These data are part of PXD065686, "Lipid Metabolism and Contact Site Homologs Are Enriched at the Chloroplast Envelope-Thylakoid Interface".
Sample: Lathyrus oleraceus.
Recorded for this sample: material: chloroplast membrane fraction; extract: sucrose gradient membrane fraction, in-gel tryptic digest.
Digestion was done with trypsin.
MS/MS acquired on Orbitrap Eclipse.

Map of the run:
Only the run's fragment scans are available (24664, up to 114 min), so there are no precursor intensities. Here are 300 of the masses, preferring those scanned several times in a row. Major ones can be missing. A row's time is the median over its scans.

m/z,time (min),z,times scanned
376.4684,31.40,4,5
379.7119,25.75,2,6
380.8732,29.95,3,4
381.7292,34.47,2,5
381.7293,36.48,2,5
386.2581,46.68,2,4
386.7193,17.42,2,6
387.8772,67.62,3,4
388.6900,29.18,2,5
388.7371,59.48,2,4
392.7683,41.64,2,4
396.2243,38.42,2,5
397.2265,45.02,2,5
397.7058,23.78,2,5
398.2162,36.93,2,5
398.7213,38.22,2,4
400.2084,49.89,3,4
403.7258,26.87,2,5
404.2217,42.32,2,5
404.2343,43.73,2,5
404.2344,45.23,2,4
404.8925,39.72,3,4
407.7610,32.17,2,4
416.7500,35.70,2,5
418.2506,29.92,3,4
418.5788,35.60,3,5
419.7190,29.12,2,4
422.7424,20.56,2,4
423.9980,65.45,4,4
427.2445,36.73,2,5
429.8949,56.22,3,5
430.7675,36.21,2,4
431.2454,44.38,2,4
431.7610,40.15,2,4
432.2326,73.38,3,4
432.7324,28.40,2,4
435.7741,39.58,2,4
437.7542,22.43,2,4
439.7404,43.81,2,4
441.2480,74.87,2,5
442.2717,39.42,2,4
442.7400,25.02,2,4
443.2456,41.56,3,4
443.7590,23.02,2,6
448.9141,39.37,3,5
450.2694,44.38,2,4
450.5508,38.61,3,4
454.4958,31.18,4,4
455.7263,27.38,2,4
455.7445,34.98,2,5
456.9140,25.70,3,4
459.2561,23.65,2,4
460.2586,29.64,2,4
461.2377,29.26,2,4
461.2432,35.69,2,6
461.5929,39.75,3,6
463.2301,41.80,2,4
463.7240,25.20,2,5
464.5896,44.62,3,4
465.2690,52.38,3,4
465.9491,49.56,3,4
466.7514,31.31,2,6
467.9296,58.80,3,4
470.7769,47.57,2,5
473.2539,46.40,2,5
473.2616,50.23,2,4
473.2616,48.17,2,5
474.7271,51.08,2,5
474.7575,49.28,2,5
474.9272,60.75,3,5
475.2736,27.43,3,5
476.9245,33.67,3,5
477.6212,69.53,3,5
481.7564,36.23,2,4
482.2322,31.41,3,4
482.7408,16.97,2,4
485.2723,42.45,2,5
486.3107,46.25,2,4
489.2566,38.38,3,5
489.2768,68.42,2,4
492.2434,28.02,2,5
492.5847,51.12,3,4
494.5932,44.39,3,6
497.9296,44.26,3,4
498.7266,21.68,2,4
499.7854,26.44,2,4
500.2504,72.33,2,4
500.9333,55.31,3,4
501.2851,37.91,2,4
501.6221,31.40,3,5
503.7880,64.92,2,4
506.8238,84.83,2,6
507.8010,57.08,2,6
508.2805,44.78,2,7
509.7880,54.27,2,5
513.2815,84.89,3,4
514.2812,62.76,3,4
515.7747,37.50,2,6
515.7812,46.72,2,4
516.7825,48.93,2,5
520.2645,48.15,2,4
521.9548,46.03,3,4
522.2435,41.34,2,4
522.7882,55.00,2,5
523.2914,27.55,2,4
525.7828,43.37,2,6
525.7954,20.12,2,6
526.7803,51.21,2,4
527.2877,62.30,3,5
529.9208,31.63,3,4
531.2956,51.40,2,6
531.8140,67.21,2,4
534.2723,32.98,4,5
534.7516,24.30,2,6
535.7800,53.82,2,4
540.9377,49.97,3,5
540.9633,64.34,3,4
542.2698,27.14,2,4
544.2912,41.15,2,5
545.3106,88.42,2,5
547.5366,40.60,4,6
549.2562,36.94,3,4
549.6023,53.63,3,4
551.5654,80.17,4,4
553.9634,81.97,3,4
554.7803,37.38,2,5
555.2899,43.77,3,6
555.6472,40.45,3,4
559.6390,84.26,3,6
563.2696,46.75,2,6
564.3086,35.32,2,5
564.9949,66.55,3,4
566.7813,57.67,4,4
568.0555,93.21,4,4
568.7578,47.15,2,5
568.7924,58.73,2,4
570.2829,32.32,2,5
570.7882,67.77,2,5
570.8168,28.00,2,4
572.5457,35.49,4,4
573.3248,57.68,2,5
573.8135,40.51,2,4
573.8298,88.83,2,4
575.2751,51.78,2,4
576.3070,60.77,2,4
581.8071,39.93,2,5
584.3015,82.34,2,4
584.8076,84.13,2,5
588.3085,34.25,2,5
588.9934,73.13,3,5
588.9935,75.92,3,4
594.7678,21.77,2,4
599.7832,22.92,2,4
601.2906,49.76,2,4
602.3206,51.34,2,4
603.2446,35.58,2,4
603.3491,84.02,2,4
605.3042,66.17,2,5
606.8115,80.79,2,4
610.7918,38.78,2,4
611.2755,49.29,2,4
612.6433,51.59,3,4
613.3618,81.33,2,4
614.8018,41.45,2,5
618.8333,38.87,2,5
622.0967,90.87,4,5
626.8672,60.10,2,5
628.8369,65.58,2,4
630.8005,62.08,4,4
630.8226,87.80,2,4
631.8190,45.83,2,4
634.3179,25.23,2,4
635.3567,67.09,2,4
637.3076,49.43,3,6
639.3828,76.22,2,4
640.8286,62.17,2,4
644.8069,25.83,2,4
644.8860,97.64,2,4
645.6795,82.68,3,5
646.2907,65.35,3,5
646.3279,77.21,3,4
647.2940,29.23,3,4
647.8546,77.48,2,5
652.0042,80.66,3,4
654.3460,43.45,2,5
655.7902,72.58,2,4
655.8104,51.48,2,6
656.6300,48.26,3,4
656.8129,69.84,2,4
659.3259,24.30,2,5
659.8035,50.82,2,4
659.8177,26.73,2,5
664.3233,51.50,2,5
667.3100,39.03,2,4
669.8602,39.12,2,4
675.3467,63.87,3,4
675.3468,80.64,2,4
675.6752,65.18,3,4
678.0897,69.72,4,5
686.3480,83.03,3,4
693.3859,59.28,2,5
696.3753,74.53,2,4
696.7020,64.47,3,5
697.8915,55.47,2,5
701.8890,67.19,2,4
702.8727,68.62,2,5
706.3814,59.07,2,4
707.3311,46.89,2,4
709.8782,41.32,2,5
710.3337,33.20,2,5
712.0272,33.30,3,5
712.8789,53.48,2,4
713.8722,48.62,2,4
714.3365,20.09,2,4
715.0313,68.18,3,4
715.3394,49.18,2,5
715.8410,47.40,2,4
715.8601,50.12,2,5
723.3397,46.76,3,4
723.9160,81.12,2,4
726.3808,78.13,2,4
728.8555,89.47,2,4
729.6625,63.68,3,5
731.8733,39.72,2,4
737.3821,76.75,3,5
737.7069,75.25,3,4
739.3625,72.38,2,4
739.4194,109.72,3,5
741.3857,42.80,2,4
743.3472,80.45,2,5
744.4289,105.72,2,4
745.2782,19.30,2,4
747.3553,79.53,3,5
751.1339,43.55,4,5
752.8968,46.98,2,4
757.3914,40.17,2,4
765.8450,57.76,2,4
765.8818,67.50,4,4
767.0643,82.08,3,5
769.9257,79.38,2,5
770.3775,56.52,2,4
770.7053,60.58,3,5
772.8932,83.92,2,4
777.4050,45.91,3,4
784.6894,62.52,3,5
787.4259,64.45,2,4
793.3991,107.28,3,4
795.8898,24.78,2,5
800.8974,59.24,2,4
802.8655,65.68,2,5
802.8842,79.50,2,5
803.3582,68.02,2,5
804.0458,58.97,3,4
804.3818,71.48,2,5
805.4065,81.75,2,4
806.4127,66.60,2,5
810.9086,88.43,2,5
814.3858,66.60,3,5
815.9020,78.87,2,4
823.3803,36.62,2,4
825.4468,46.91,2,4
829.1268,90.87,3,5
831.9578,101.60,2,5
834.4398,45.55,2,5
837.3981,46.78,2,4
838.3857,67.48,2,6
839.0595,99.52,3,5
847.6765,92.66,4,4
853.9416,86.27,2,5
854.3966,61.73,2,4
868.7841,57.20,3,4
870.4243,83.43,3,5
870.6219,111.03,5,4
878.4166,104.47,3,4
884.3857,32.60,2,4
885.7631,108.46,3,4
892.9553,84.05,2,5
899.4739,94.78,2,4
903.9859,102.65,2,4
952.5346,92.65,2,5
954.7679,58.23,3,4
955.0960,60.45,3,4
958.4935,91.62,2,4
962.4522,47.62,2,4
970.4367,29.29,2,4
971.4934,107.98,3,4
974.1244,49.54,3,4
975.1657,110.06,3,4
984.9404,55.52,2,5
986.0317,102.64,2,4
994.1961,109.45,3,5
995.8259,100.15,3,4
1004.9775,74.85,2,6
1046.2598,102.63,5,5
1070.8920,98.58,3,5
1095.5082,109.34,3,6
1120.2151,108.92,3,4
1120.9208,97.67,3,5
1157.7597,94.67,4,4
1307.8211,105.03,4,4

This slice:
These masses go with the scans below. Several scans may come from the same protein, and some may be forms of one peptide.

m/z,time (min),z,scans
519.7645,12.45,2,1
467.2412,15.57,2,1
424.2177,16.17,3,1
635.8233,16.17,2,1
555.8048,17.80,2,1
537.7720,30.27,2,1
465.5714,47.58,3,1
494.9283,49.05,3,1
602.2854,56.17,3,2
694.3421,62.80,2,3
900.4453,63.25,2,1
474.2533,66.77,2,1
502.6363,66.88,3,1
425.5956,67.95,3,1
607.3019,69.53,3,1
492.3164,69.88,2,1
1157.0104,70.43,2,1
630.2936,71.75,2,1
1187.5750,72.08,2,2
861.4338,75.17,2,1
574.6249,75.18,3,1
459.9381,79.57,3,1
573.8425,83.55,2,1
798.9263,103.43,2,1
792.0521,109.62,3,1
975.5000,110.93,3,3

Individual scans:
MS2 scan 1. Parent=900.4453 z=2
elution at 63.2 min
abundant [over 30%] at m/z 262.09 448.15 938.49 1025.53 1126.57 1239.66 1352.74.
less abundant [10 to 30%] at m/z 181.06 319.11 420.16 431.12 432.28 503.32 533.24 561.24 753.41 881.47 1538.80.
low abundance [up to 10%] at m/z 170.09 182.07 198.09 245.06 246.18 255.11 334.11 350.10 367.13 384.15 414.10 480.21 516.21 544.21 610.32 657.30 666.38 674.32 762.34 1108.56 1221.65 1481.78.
Peptide: NM[+15.9949]GEILTSGGASYASVVK (prob. 99%)
Protein: Uncharacterized protein (KIW84_054967, A0A9D5AJ66)
Explained peaks:
m/z 198.09: b2-CH4SO
m/z 245.06: b2-NH3
m/z 246.18: y2
m/z 255.11: b3-CH4SO
m/z 262.09: b2
m/z 319.11: b3
m/z 334.11: int. M[+15.9949]GE
m/z 384.15: b4-CH4SO
m/z 420.16: a4
m/z 431.12: b4-NH3
m/z 432.28: y4
m/z 448.15: b4
m/z 503.32: y5
m/z 533.24: a5
m/z 544.21: b5-NH3
m/z 561.24: b5
m/z 610.32: b6-CH4SO
m/z 657.30: b6-NH3
m/z 666.38: y6
m/z 674.32: b6
m/z 753.41: y7
m/z 881.47: y9
m/z 938.49: y10
m/z 1025.53: y11
m/z 1108.56: y12-H2O
m/z 1126.57: y12
m/z 1221.65: y13-H2O
m/z 1239.66: y13
m/z 1352.74: y14
m/z 1481.78: y15
m/z 1538.80: y16

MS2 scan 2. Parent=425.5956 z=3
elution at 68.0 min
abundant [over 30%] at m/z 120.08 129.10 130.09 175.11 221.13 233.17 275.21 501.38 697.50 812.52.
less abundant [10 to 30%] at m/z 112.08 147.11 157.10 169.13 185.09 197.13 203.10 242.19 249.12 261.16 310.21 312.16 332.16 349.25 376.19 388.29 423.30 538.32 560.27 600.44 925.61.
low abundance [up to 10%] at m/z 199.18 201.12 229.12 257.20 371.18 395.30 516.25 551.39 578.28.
Peptide: TTFLDPVLIKK (prob. 99%)
Protein: Germin-like protein (KIW84_045737, A0A9D4XNZ2)
Explained peaks:
m/z 120.08: imm(F)
m/z 129.10: y1-H2O
m/z 130.09: y1-NH3
m/z 147.11: y1
m/z 169.13: int. PV-CO
m/z 175.11: a2
m/z 185.09: b2-H2O
m/z 197.13: int. PV
m/z 201.12: int. LD-CO
m/z 203.10: b2
m/z 221.13: int. TF-CO
m/z 229.12: int. LD
m/z 233.17: int. FL-CO
m/z 242.19: int. IK
m/z 249.12: int. TF
m/z 257.20: y2-H2O
m/z 261.16: int. FL
m/z 275.21: y2
m/z 310.21: int. PVL
m/z 312.16: int. DPV
m/z 332.16: b3-H2O
m/z 349.25: y6^2
m/z 376.19: int. FLD
m/z 388.29: y3
m/z 423.30: int. PVLI
m/z 501.38: y4
m/z 551.39: int. PVLIK
m/z 560.27: b5-H2O
m/z 578.28: b5
m/z 600.44: y5
m/z 697.50: y6
m/z 812.52: y7
m/z 925.61: y8

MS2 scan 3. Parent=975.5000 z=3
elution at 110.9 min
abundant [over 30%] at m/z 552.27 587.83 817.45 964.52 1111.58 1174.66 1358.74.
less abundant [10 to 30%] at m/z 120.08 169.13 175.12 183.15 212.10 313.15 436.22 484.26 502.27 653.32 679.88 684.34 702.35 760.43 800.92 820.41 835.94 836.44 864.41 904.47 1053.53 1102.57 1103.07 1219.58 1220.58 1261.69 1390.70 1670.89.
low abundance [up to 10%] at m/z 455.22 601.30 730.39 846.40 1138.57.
Peptide: unidentified
Several fragments fit a peptide of similar m/z: EAPVGFTPPELDPNTPSPIFGGSTGGLLR (3+), giving y1 175.12, b6 601.30, b7 702.35, y8 760.43, y9 817.45, y10 964.52, b11 1138.57, y12 1174.66, y13 1261.69, y14 1358.74, y17 1670.89

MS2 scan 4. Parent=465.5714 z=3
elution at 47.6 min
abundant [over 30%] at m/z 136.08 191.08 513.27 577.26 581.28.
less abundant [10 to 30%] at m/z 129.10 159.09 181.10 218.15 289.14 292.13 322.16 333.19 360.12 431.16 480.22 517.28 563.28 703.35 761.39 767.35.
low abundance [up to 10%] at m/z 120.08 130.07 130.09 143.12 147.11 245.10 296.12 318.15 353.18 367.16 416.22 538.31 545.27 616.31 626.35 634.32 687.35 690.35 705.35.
Peptide: ATYQVAALPM[+15.9949]DAK (prob. 99%)
Protein: Uncharacterized protein (KIW84_054967, A0A9D5AJ66)
Explained peaks:
m/z 129.10: y1-H2O
m/z 130.09: y1-NH3
m/z 136.08: imm(Y)
m/z 147.11: y1
m/z 218.15: y2
m/z 245.10: int. PM[+15.9949]
m/z 289.14: y5^2
m/z 292.13: int. YQ
m/z 318.15: b3-H2O
m/z 360.12: int. PM[+15.9949]D
m/z 431.16: int. PM[+15.9949]DA
m/z 513.27: y5-CH4SO
m/z 545.27: b5-H2O
m/z 563.28: b5
m/z 577.26: y5
m/z 616.31: b6-H2O
m/z 626.35: y6-CH4SO
m/z 634.32: b6
m/z 687.35: b7-H2O
m/z 690.35: y6
m/z 705.35: b7
m/z 761.39: y7

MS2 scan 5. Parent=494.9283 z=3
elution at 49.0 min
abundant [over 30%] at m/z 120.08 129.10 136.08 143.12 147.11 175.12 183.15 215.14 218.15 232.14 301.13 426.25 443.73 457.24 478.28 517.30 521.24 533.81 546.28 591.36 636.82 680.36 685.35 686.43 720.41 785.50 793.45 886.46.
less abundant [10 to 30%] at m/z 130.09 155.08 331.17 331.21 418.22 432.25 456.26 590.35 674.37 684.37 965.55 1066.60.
Peptide: IPGLSEPDKQGWR (prob. 99%)
Protein: PsbP domain-containing protein 4 (KIW84_052493, A0A9D4WMT5)
Explained peaks:
m/z 175.12: y1
m/z 183.15: a2
m/z 418.22: y3
m/z 443.73: y7^2
m/z 457.24: y12^3
m/z 546.28: y4
m/z 636.82: y11^2
m/z 674.37: y5
m/z 685.35: y12^2
m/z 886.46: y7

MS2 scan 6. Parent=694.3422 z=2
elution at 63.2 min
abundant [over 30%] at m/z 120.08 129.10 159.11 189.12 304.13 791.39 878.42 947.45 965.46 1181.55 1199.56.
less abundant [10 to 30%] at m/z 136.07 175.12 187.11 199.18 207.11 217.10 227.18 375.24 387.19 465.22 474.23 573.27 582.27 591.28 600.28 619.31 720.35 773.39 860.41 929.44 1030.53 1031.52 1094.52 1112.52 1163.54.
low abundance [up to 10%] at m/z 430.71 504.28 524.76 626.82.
Peptide: KFVEDTASSFSVA (prob. 95%); else KVFEDTASSFSVA (prob. 5%)
Protein: Oxygen-evolving enhancer protein 2, chloroplastic (PSBP, P16059)
Explained peaks under the best match:
m/z 120.08: imm(F)
m/z 159.11: int. SV-CO
m/z 187.11: int. SV
m/z 189.12: y2
m/z 375.24: b3
m/z 387.19: b7-H2O^2
m/z 430.71: b8-H2O^2
m/z 474.23: b9-H2O^2
m/z 504.28: b4
m/z 591.28: b11-H2O^2
m/z 600.28: b11^2
m/z 619.31: b5
m/z 720.35: b6
m/z 791.39: b7
m/z 860.41: b8-H2O
m/z 878.42: b8
m/z 947.45: b9-H2O
m/z 965.46: b9
m/z 1094.52: b10-H2O
m/z 1112.52: b10
m/z 1181.55: b11-H2O
m/z 1199.56: b11

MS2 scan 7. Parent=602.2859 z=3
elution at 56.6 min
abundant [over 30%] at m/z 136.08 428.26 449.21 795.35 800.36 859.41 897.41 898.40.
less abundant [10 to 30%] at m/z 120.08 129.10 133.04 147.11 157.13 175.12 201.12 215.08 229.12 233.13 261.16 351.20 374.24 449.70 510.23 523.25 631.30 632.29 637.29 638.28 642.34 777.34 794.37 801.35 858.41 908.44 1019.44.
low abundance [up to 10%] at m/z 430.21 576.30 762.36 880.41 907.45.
Peptide: AKTN[+0.9840]TDYLPYNGDGFK (prob. 65%); else AKTNTDYLPYN[+0.9840]GDGFK (prob. 5%); else none of these (prob. 30%)
Protein: Oxygen-evolving enhancer protein 2, chloroplastic (PSBP, P16059), if the peptide is right
Explained peaks under the best match:
m/z 120.08: imm(F)
m/z 129.10: y1-H2O
m/z 136.08: imm(Y)
m/z 147.11: y1
m/z 351.20: y3
m/z 449.21: y8^2
m/z 523.25: y5
m/z 632.29: b6
m/z 637.29: y6
m/z 777.34: b7-H2O
m/z 795.35: b7
m/z 800.36: y7
m/z 897.41: y8
m/z 908.44: b8

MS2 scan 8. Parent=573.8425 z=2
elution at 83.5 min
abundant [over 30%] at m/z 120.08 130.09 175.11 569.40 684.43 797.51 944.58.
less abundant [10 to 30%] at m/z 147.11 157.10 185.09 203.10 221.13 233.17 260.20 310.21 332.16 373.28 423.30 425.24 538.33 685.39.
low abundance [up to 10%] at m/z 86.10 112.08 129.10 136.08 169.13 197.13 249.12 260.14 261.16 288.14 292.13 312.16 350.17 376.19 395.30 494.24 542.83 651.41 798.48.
Compared with scan 2, the neutral mass is about 128.09 Da lighter. The peaks in common include scan 2's b2 and y1. Shifted by that mass: scan 2's y3 to 260.20 (y2 here), y4 to 373.28 (y3 here), y6 to 569.40 (y5 here), y7 to 684.43 (y6 here), y8 to 797.51 (y7 here).
Peptide: TTFLDPVLIK (prob. 99%)
Protein: Germin-like protein (KIW84_045737, A0A9D4XNZ2)
Explained peaks:
m/z 86.10: imm(L/I)
m/z 120.08: imm(F)
m/z 129.10: y1-H2O
m/z 130.09: y1-NH3
m/z 147.11: y1
m/z 169.13: int. PV-CO
m/z 175.11: a2
m/z 185.09: b2-H2O
m/z 197.13: int. PV
m/z 203.10: b2
m/z 221.13: int. TF-CO
m/z 233.17: int. FL-CO
m/z 249.12: int. TF
m/z 260.20: y2
m/z 261.16: int. FL
m/z 310.21: int. PVL
m/z 312.16: int. DPV
m/z 332.16: b3-H2O
m/z 350.17: b3
m/z 373.28: y3
m/z 376.19: int. FLD
m/z 423.30: int. PVLI
m/z 425.24: int. LDPV
m/z 569.40: y5
m/z 684.43: y6
m/z 797.51: y7
m/z 944.58: y8

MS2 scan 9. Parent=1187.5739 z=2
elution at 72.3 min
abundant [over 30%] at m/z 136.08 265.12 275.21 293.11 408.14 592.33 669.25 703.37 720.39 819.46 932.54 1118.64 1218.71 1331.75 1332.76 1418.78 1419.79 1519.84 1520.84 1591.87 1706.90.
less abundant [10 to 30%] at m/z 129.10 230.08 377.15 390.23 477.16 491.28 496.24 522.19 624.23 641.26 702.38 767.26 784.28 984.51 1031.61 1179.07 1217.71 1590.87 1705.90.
Peptide: YEDNFDATSNVSVLVQTTDKK (prob. 99%)
Protein: Oxygen-evolving enhancer protein 2, chloroplastic (PSBP, P16059)
Explained peaks:
m/z 129.10: y1-H2O
m/z 136.08: imm(Y)
m/z 230.08: int. DN
m/z 265.12: a2
m/z 275.21: y2
m/z 293.11: b2
m/z 377.15: int. DNF
m/z 390.23: y3
m/z 408.14: b3
m/z 491.28: y4
m/z 522.19: b4
m/z 592.33: y5
m/z 641.26: a5
m/z 669.25: b5
m/z 702.38: y6-H2O
m/z 703.37: y6-NH3
m/z 720.39: y6
m/z 767.26: b6-NH3
m/z 784.28: b6
m/z 819.46: y7
m/z 932.54: y8
m/z 1031.61: y9
m/z 1118.64: y10
m/z 1179.07: precursor-NH3^2
m/z 1217.71: y11
m/z 1218.71: y11+i
m/z 1331.75: y12
m/z 1332.76: y12+i
m/z 1418.78: y13
m/z 1419.79: y13+i
m/z 1519.84: y14
m/z 1520.84: y14+i
m/z 1590.87: y15
m/z 1591.87: y15+i
m/z 1705.90: y16

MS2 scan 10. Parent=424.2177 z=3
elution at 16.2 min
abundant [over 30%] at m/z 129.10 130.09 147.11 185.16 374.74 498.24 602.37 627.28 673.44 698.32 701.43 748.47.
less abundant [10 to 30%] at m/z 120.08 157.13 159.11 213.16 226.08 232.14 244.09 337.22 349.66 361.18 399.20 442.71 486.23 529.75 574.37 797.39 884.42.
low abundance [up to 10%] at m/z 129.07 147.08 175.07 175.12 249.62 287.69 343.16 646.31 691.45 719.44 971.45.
Peptide: VLSSSVAEHEGR (prob. 99%)
Protein: PsbP domain-containing protein 4 (KIW84_052493, A0A9D4WMT5)
Explained peaks:
m/z 147.08: int. SS-CO
m/z 175.07: int. SS
m/z 175.12: y1
m/z 185.16: a2
m/z 213.16: b2
m/z 232.14: y2
m/z 249.62: y4^2
m/z 349.66: y6^2
m/z 361.18: y3
m/z 399.20: y7^2
m/z 442.71: y8^2
m/z 486.23: y9^2
m/z 498.24: y4
m/z 529.75: y10^2
m/z 627.28: y5
m/z 698.32: y6
m/z 797.39: y7
m/z 884.42: y8
m/z 971.45: y9

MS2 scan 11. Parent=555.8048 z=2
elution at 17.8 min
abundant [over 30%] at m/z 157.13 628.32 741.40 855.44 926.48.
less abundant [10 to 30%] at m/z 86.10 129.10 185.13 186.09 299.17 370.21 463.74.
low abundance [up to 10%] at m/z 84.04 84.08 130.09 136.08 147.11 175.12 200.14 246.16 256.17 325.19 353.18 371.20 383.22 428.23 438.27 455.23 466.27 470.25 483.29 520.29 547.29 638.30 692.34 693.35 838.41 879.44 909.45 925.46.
Peptide: ALANLASSHAR (prob. 99%)
Protein: Protein phosphatase (KIW84_054374, A0A9D5AHD3)
Explained peaks:
m/z 86.10: imm(L/I)
m/z 157.13: a2
m/z 175.12: y1
m/z 185.13: b2
m/z 186.09: int. AN
m/z 246.16: y2
m/z 256.17: b3
m/z 299.17: int. LAN
m/z 353.18: b4-NH3
m/z 370.21: b4
m/z 371.20: y7^2
m/z 383.22: y3
m/z 428.23: y8^2
m/z 455.23: y9-NH3^2
m/z 463.74: y9^2
m/z 466.27: b5-NH3
m/z 470.25: y4
m/z 483.29: b5
m/z 520.29: y10^2
m/z 547.29: precursor-NH3^2
m/z 628.32: y6
m/z 741.40: y7
m/z 838.41: y8-NH3
m/z 855.44: y8
m/z 909.45: y9-NH3
m/z 926.48: y9

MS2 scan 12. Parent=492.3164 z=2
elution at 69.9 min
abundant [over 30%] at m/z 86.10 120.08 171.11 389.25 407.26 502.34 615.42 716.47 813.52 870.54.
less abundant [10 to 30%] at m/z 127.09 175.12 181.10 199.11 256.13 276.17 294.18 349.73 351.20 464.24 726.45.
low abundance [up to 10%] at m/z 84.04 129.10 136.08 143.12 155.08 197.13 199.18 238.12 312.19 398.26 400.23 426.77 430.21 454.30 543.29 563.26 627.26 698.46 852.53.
Peptide: LGPTLLLTR (prob. 99%)
Protein: Outer envelope protein 39 (KIW84_057284, A0A9D4X3U8)
Explained peaks:
m/z 86.10: imm(L/I)
m/z 127.09: int. GP-CO
m/z 143.12: a2
m/z 155.08: int. GP
m/z 171.11: b2
m/z 175.12: y1
m/z 181.10: int. PT-H2O
m/z 199.11: int. PT
m/z 238.12: int. GPT-H2O
m/z 256.13: int. GPT
m/z 276.17: y2
m/z 294.18: int. PTL-H2O
m/z 312.19: int. PTL
m/z 349.73: y6-H2O^2
m/z 351.20: b4-H2O
m/z 389.25: y3
m/z 398.26: y7-H2O^2
m/z 407.26: y7^2
m/z 426.77: y8-H2O^2
m/z 502.34: y4
m/z 615.42: y5
m/z 698.46: y6-H2O
m/z 716.47: y6
m/z 813.52: y7
m/z 852.53: y8-H2O
m/z 870.54: y8

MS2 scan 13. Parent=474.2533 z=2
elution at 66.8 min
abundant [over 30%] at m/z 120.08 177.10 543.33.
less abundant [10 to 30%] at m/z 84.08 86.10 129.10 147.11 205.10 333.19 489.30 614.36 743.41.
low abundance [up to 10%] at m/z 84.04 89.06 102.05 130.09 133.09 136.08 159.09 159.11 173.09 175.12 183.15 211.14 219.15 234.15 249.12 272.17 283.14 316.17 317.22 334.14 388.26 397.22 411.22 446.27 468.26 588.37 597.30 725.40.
Peptide: GFEAPLWK (prob. 99%)
Protein: Protein phosphatase (KIW84_054374, A0A9D5AHD3)
Explained peaks:
m/z 84.04: imm(E-H2O)
m/z 84.08: imm(K-NH3)
m/z 86.10: imm(L/I)
m/z 102.05: imm(E)
m/z 120.08: imm(F)
m/z 129.10: y1-H2O
m/z 130.09: y1-NH3
m/z 147.11: y1
m/z 159.09: imm(W)
m/z 177.10: a2
m/z 183.15: int. PL-CO
m/z 205.10: b2
m/z 211.14: int. PL
m/z 272.17: y4^2
m/z 316.17: y2-NH3
m/z 333.19: y2
m/z 334.14: b3
m/z 397.22: int. PLW
m/z 411.22: int. EAPL
m/z 446.27: y3
m/z 468.26: int. APLW
m/z 543.33: y4
m/z 597.30: b6-H2O
m/z 614.36: y5
m/z 725.40: y6-H2O
m/z 743.41: y6

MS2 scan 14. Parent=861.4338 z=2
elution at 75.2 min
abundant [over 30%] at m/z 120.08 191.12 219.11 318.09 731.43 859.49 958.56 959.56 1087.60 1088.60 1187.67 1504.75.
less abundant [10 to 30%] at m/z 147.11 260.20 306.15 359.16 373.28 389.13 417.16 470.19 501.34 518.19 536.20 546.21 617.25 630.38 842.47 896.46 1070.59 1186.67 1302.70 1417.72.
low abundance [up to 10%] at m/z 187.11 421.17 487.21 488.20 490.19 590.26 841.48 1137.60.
Peptide: FASDDVEVQTEQILK (prob. 99%)
Protein: Uncharacterized protein (KIW84_054967, A0A9D5AJ66)
Explained peaks:
m/z 120.08: imm(F)
m/z 147.11: y1
m/z 191.12: a2
m/z 219.11: b2
m/z 260.20: y2
m/z 306.15: b3
m/z 318.09: int. SDD
m/z 359.16: int. QTE
m/z 373.28: y3
m/z 389.13: int. ASDD
m/z 417.16: int. SDDV
m/z 421.17: b4
m/z 487.21: int. QTEQ
m/z 501.34: y4
m/z 518.19: b5-H2O
m/z 536.20: b5
m/z 617.25: b6-H2O
m/z 630.38: y5
m/z 731.43: y6
m/z 841.48: y7-H2O
m/z 842.47: y7-NH3
m/z 859.49: y7
m/z 958.56: y8
m/z 959.56: y8+i
m/z 1087.60: y9
m/z 1186.67: y10

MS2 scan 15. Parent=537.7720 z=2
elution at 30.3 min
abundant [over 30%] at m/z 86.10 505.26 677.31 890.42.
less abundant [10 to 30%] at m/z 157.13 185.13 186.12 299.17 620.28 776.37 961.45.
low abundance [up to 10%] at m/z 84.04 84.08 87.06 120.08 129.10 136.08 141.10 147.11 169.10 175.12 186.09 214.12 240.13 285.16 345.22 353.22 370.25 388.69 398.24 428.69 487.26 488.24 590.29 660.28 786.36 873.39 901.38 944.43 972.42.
Peptide: IANVGDC[+57.0215]GLR (prob. 99%)
Protein: Protein phosphatase (KIW84_054374, A0A9D5AHD3)
Explained peaks:
m/z 86.10: imm(L/I)
m/z 87.06: imm(N)
m/z 157.13: a2
m/z 175.12: y1
m/z 185.13: b2
m/z 186.09: int. AN
m/z 186.12: int. NV-CO
m/z 214.12: int. NV
m/z 285.16: int. ANV
m/z 299.17: b3
m/z 345.22: y3
m/z 370.25: a4
m/z 388.69: y7^2
m/z 398.24: b4
m/z 505.26: y4
m/z 620.28: y5
m/z 660.28: y6-NH3
m/z 677.31: y6
m/z 776.37: y7
m/z 873.39: y8-NH3
m/z 890.42: y8
m/z 944.43: y9-NH3
m/z 961.45: y9

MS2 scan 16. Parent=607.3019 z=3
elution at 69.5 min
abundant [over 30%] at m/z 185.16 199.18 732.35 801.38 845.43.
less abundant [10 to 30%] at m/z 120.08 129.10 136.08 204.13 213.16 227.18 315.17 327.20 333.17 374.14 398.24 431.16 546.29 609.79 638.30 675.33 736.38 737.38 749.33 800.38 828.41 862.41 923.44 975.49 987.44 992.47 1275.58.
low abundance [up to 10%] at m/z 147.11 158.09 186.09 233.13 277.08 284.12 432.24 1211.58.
Peptide: VINAFGPEM[+15.9949]IGENVEGK (prob. 99%)
Protein: PsbP domain-containing protein 4 (KIW84_052493, A0A9D4WMT5)
Explained peaks:
m/z 120.08: imm(F)
m/z 129.10: y1-H2O
m/z 147.11: y1
m/z 158.09: int. NA-CO
m/z 185.16: a2
m/z 186.09: int. NA
m/z 204.13: y2
m/z 213.16: b2
m/z 277.08: int. EM[+15.9949]
m/z 284.12: int. GPE
m/z 315.17: y3-H2O
m/z 327.20: b3
m/z 333.17: y3
m/z 374.14: int. PEM[+15.9949]
m/z 398.24: b4
m/z 431.16: int. GPEM[+15.9949]
m/z 432.24: y4
m/z 546.29: y5
m/z 609.79: y11^2
m/z 638.30: y12^2
m/z 675.33: y6
m/z 732.35: y7
m/z 845.43: y8
m/z 992.47: y9
m/z 1211.58: y12-CH4SO
m/z 1275.58: y12

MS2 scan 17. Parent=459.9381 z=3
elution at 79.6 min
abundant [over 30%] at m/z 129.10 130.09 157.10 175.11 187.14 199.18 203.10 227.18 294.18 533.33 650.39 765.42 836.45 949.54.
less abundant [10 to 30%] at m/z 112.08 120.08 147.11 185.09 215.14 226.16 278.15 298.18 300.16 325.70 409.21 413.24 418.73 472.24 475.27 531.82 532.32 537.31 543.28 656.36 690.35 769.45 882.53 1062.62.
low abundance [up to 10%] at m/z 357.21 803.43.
Peptide: TTILLADLKDFK (prob. 99%)
Protein: Uncharacterized protein (KIW84_054967, A0A9D5AJ66)
Explained peaks:
m/z 120.08: imm(F)
m/z 129.10: y1-H2O
m/z 130.09: y1-NH3
m/z 147.11: y1
m/z 175.11: a2
m/z 185.09: b2-H2O
m/z 187.14: int. TI-CO
m/z 199.18: int. IL-CO
m/z 203.10: b2
m/z 215.14: int. TI
m/z 227.18: int. IL
m/z 294.18: y2
m/z 298.18: b3-H2O
m/z 300.16: int. LAD
m/z 325.70: y5^2
m/z 357.21: int. DLK
m/z 409.21: y3
m/z 413.24: int. LLAD
m/z 418.73: y7^2
m/z 472.24: int. DLKD
m/z 475.27: y8^2
m/z 531.82: y9^2
m/z 537.31: y4
m/z 650.39: y5
m/z 765.42: y6
m/z 836.45: y7
m/z 949.54: y8
m/z 1062.62: y9

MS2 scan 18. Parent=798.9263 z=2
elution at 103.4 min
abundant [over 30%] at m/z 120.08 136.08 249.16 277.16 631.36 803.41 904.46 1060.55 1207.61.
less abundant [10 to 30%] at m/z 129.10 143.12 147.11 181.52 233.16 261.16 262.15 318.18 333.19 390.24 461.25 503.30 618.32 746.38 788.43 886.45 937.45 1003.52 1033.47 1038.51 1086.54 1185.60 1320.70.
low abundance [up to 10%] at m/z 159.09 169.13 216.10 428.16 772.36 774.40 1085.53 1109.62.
Peptide: LYLFGVTGN[+0.9840]GLQWK (prob. 99%)
Protein: PsbP domain-containing protein 4 (KIW84_052493, A0A9D4WMT5)
Explained peaks:
m/z 120.08: imm(F)
m/z 129.10: y1-H2O
m/z 136.08: imm(Y)
m/z 147.11: y1
m/z 159.09: imm(W)
m/z 233.16: int. LF-CO
m/z 249.16: a2
m/z 261.16: int. LF
m/z 277.16: b2
m/z 318.18: int. LFG
m/z 333.19: y2
m/z 390.24: b3
m/z 461.25: y3
m/z 631.36: y5
m/z 746.38: y6
m/z 803.41: y7
m/z 886.45: y8-H2O
m/z 904.46: y8
m/z 1003.52: y9
m/z 1060.55: y10
m/z 1207.61: y11
m/z 1320.70: y12

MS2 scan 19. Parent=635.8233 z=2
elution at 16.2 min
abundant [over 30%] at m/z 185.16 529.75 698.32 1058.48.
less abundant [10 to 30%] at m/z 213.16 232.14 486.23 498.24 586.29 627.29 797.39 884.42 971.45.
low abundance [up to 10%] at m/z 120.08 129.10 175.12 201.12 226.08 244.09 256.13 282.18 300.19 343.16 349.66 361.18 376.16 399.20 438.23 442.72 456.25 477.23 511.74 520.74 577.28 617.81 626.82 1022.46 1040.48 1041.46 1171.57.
The same neutral mass as scan 10, in a different charge state and at about the same time. Shared peaks include that scan's y6^2, y7, y7^2, y8, y8^2, y9, y9^2 and y10^2.
Peptide: VLSSSVAEHEGR (prob. 99%)
Protein: PsbP domain-containing protein 4 (KIW84_052493, A0A9D4WMT5)
Explained peaks:
m/z 175.12: y1
m/z 185.16: a2
m/z 201.12: int. LS
m/z 213.16: b2
m/z 232.14: y2
m/z 282.18: b3-H2O
m/z 300.19: b3
m/z 349.66: y6^2
m/z 361.18: y3
m/z 399.20: y7^2
m/z 442.72: y8^2
m/z 456.25: b5-H2O
m/z 477.23: y9-H2O^2
m/z 486.23: y9^2
m/z 498.24: y4
m/z 520.74: y10-H2O^2
m/z 529.75: y10^2
m/z 577.28: y11-H2O^2
m/z 586.29: y11^2
m/z 626.82: precursor-H2O^2
m/z 627.29: y5
m/z 698.32: y6
m/z 797.39: y7
m/z 884.42: y8
m/z 971.45: y9
m/z 1040.48: y10-H2O
m/z 1041.46: y10-NH3
m/z 1058.48: y10
m/z 1171.57: y11

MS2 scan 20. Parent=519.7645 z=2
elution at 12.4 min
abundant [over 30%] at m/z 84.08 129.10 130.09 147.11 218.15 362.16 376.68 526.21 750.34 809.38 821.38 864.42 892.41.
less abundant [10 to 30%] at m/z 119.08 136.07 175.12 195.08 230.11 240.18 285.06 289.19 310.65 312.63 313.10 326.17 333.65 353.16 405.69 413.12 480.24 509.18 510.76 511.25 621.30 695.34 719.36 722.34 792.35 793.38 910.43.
Peptide: YRDVSEAAK (prob. 99%)
Protein: Protein phosphatase (KIW84_054374, A0A9D5AHD3)
Explained peaks:
m/z 84.08: imm(K-NH3)
m/z 129.10: y1-H2O
m/z 130.09: y1-NH3
m/z 136.07: imm(Y)
m/z 147.11: y1
m/z 218.15: y2
m/z 289.19: y3
m/z 510.76: precursor-H2O^2
m/z 511.25: precursor-NH3^2
m/z 621.30: b5
m/z 719.36: y7
m/z 722.34: a6
m/z 750.34: b6
m/z 793.38: a7
m/z 821.38: b7
m/z 864.42: a8
m/z 892.41: b8

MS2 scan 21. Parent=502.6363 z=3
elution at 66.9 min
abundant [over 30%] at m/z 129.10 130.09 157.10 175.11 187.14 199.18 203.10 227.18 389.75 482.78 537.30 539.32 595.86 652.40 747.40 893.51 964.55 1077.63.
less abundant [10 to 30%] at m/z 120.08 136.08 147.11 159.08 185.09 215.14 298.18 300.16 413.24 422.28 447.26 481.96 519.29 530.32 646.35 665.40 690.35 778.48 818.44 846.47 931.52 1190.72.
Against scan 17, this peptide measures about 128.09 Da heavier. The peaks in common include scan 17's b2 and y1. Moved by the same mass, divided by the ion's charge: that scan's y2 to 422.28 (y3 here), y3 to 537.30 (y4 here), y4 to 665.40 (y5 here), y5 to 778.48 (y6 here), y5^2 to 389.75 (y6^2 here).
Peptide: TTILLADLKDFKK (prob. 99%)
Protein: Uncharacterized protein (KIW84_054967, A0A9D5AJ66)
Explained peaks:
m/z 120.08: imm(F)
m/z 129.10: y1-H2O
m/z 130.09: y1-NH3
m/z 147.11: y1
m/z 175.11: a2
m/z 185.09: b2-H2O
m/z 187.14: int. TI-CO
m/z 199.18: int. IL-CO
m/z 203.10: b2
m/z 215.14: int. TI
m/z 227.18: int. IL
m/z 298.18: b3-H2O
m/z 300.16: int. LAD
m/z 389.75: y6^2
m/z 413.24: int. LLAD
m/z 422.28: y3
m/z 447.26: y7^2
m/z 482.78: y8^2
m/z 519.29: y4-H2O
m/z 530.32: y9-H2O^2
m/z 537.30: y4
m/z 539.32: y9^2
m/z 595.86: y10^2
m/z 652.40: y11^2
m/z 665.40: y5
m/z 778.48: y6
m/z 893.51: y7
m/z 964.55: y8
m/z 1077.63: y9
m/z 1190.72: y10

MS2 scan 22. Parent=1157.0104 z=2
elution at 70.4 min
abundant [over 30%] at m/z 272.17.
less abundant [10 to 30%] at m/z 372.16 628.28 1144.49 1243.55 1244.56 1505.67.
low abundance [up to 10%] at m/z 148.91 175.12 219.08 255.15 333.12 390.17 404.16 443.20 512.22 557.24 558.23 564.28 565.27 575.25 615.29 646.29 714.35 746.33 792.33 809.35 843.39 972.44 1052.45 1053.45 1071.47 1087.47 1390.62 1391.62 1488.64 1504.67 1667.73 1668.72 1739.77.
Peptide: ELM[+15.9949]ANAYNFVGDEEVNNDPR (prob. 99%)
Protein: Protein phosphatase (KIW84_054374, A0A9D5AHD3)
Explained peaks:
m/z 175.12: y1
m/z 219.08: int. M[+15.9949]A
m/z 255.15: y2-NH3
m/z 272.17: y2
m/z 333.12: int. M[+15.9949]AN
m/z 372.16: b3-H2O
m/z 390.17: b3
m/z 404.16: int. M[+15.9949]ANA
m/z 443.20: b4-H2O
m/z 557.24: b5-H2O
m/z 558.23: b5-NH3
m/z 575.25: b5
m/z 615.29: y5
m/z 628.28: b6-H2O
m/z 646.29: b6
m/z 714.35: y6
m/z 792.33: b7-NH3
m/z 809.35: b7
m/z 843.39: y7
m/z 972.44: y8
m/z 1052.45: b9-H2O
m/z 1087.47: y9
m/z 1144.49: y10
m/z 1243.55: y11
m/z 1244.56: y11+i
m/z 1390.62: y12
m/z 1504.67: y13
m/z 1505.67: y13+i
m/z 1667.73: y14

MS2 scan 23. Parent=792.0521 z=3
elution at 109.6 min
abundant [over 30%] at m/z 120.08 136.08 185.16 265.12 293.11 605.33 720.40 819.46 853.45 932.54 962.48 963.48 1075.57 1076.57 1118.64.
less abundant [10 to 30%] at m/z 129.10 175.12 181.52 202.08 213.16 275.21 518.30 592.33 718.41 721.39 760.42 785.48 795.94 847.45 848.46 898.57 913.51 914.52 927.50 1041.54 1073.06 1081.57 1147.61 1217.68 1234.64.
Same neutral mass as scan 9, in a different charge state, but 37 min later. Recurring here: scan 9's b2, y2, y5, y6, y7, y8 and y10.
Peptide: YEDNFDATSNVSVLVQTTDKK (prob. 99%)
Protein: Oxygen-evolving enhancer protein 2, chloroplastic (PSBP, P16059)
Explained peaks:
m/z 120.08: imm(F)
m/z 129.10: y1-H2O
m/z 136.08: imm(Y)
m/z 185.16: int. VL-CO
m/z 202.08: int. SN
m/z 213.16: int. VL
m/z 265.12: a2
m/z 275.21: y2
m/z 293.11: b2
m/z 592.33: y5
m/z 720.40: y6
m/z 760.42: y14^2
m/z 795.94: y15^2
m/z 819.46: y7
m/z 853.45: y16^2
m/z 932.54: y8
m/z 1041.54: y19^2
m/z 1118.64: y10

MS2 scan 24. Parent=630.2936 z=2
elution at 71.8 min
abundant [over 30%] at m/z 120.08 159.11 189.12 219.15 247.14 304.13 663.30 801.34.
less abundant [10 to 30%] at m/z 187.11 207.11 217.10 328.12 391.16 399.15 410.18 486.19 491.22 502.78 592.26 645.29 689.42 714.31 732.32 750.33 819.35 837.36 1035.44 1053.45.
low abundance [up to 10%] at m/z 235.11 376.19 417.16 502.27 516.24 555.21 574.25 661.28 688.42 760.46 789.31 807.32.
Against scan 6, the neutral mass is about 128.10 Da lighter. The peaks in common include scan 6's y2. Moved by the same mass: scan 6's b3 to 247.14 (b2 here), b4 to 376.19 (b3 here), b5 to 491.22 (b4 here), b6 to 592.26 (b5 here), b7 to 663.30 (b6 here).
Peptide: FVEDTASSFSVA (prob. 99%)
Protein: Oxygen-evolving enhancer protein 2, chloroplastic (PSBP, P16059)
Explained peaks:
m/z 120.08: imm(F)
m/z 159.11: int. SV-CO
m/z 187.11: int. SV
m/z 189.12: y2
m/z 207.11: int. SF-CO
m/z 217.10: int. SF-H2O
m/z 219.15: a2
m/z 235.11: int. SF
m/z 247.14: b2
m/z 376.19: b3
m/z 417.16: int. EDTA
m/z 491.22: b4
m/z 574.25: b5-H2O
m/z 592.26: b5
m/z 645.29: b6-H2O
m/z 663.30: b6
m/z 732.32: b7-H2O
m/z 750.33: b7
m/z 819.35: b8-H2O
m/z 837.36: b8
m/z 1053.45: b10-H2O

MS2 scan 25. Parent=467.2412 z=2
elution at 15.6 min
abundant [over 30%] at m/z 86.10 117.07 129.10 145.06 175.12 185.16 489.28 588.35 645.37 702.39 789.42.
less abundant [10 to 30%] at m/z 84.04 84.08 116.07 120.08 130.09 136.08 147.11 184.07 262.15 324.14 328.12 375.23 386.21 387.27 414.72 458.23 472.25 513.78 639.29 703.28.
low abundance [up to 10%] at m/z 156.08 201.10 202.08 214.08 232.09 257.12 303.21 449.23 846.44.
Peptide: SGSGGVNLSR (prob. 99%)
Protein: Outer envelope protein 39 (KIW84_057284, A0A9D4X3U8)
Explained peaks:
m/z 86.10: imm(L/I)
m/z 117.07: a2
m/z 145.06: b2
m/z 175.12: y1
m/z 184.07: int. GSG-H2O
m/z 202.08: int. GSG
m/z 214.08: b3-H2O
m/z 232.09: b3
m/z 262.15: y2
m/z 328.12: b5-H2O
m/z 375.23: y3
m/z 386.21: y8-H2O^2
m/z 414.72: y9-H2O^2
m/z 458.23: precursor-H2O^2
m/z 472.25: y4-NH3
m/z 489.28: y4
m/z 588.35: y5
m/z 645.37: y6
m/z 702.39: y7
m/z 789.42: y8
m/z 846.44: y9

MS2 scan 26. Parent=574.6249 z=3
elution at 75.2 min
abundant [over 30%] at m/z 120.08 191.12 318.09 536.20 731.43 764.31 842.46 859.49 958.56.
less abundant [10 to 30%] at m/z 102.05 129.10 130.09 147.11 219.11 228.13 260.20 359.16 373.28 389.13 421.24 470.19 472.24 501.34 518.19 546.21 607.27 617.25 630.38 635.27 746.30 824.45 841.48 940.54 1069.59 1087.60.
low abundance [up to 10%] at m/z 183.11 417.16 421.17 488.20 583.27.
Same neutral mass as scan 14, at another charge and at about the same time. The peaks in common include that scan's y2, y3, y4, y5, y6, y7, y8 and y9.
Peptide: FASDDVEVQTEQILK (prob. 99%)
Protein: Uncharacterized protein (KIW84_054967, A0A9D5AJ66)
Explained peaks:
m/z 102.05: imm(E)
m/z 120.08: imm(F)
m/z 129.10: y1-H2O
m/z 130.09: y1-NH3
m/z 147.11: y1
m/z 191.12: a2
m/z 219.11: b2
m/z 228.13: int. VQ
m/z 260.20: y2
m/z 318.09: int. SDD
m/z 359.16: int. QTE
m/z 373.28: y3
m/z 389.13: int. ASDD
m/z 417.16: int. SDDV
m/z 421.17: b4
m/z 421.24: y7-H2O^2
m/z 472.24: int. TEQI
m/z 501.34: y4
m/z 518.19: b5-H2O
m/z 536.20: b5
m/z 607.27: a6
m/z 617.25: b6-H2O
m/z 630.38: y5
m/z 635.27: b6
m/z 731.43: y6
m/z 746.30: b7-H2O
m/z 764.31: b7
m/z 841.48: y7-H2O
m/z 842.46: y7-NH3
m/z 859.49: y7
m/z 940.54: y8-H2O
m/z 958.56: y8
m/z 1069.59: y9-H2O
m/z 1087.60: y9

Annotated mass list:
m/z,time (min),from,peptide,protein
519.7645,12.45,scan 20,YRDVSEAAK,Protein phosphatase (A0A9D5AHD3)
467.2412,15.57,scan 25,SGSGGVNLSR,Outer envelope protein 39 (A0A9D4X3U8)
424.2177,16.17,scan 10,VLSSSVAEHEGR,PsbP domain-containing protein 4 (A0A9D4WMT5)
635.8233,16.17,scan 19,VLSSSVAEHEGR,PsbP domain-containing protein 4 (A0A9D4WMT5)
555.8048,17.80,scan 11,ALANLASSHAR,Protein phosphatase (A0A9D5AHD3)
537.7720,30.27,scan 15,IANVGDC[+57.0215]GLR,Protein phosphatase (A0A9D5AHD3)
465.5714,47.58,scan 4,ATYQVAALPM[+15.9949]DAK,Uncharacterized protein (A0A9D5AJ66)
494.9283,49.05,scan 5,IPGLSEPDKQGWR,PsbP domain-containing protein 4 (A0A9D4WMT5)
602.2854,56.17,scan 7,AKTN[+0.9840]TDYLPYNGDGFK (uncertain),"PSBP, if the peptide is right"
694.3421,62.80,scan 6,KFVEDTASSFSVA,PSBP
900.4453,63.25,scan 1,NM[+15.9949]GEILTSGGASYASVVK,Uncharacterized protein (A0A9D5AJ66)
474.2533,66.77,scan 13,GFEAPLWK,Protein phosphatase (A0A9D5AHD3)
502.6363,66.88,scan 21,TTILLADLKDFKK,Uncharacterized protein (A0A9D5AJ66)
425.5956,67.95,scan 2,TTFLDPVLIKK,Germin-like protein (A0A9D4XNZ2)
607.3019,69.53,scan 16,VINAFGPEM[+15.9949]IGENVEGK,PsbP domain-containing protein 4 (A0A9D4WMT5)
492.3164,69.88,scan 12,LGPTLLLTR,Outer envelope protein 39 (A0A9D4X3U8)
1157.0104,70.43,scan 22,ELM[+15.9949]ANAYNFVGDEEVNNDPR,Protein phosphatase (A0A9D5AHD3)
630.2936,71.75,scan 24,FVEDTASSFSVA,PSBP
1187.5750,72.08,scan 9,YEDNFDATSNVSVLVQTTDKK,PSBP
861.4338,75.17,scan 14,FASDDVEVQTEQILK,Uncharacterized protein (A0A9D5AJ66)
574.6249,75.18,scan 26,FASDDVEVQTEQILK,Uncharacterized protein (A0A9D5AJ66)
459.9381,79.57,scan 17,TTILLADLKDFK,Uncharacterized protein (A0A9D5AJ66)
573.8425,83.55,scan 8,TTFLDPVLIK,Germin-like protein (A0A9D4XNZ2)
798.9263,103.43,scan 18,LYLFGVTGN[+0.9840]GLQWK,PsbP domain-containing protein 4 (A0A9D4WMT5)
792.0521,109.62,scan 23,YEDNFDATSNVSVLVQTTDKK,PSBP
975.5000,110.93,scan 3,not assigned,-

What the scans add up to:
- Scans 1, 4, 14, 17, 21 and 26: 5 peptides of Uncharacterized protein (KIW84_054967, A0A9D5AJ66). These scans cover residues 104-149 and 166-178 of its 187 residues.
- Scans 2 and 8: 2 peptides of Germin-like protein (KIW84_045737, A0A9D4XNZ2). These scans cover residues 210-220 of its 229 residues.
- Scans 5, 10, 16, 18 and 19: 4 peptides of PsbP domain-containing protein 4 (KIW84_052493, A0A9D4WMT5). These scans cover residues 91-103, 189-217 and 240-253 of its 269 residues.
- Scans 6, 9, 23 and 24: 3 peptides of Oxygen-evolving enhancer protein 2, chloroplastic (PSBP, P16059). These scans cover residues 122-142 and 247-259 of its 259 residues. Scan 7 may belong here too.
- Scans 11, 13, 15, 20 and 22: 5 peptides of Protein phosphatase (KIW84_054374, A0A9D5AHD3). These scans cover residues 112-131, 162-171, 243-262 and 278-285 of its 330 residues.
- Scans 12 and 25: 2 peptides of Outer envelope protein 39 (KIW84_057284, A0A9D4X3U8). These scans cover residues 114-123 and 228-236 of its 360 residues.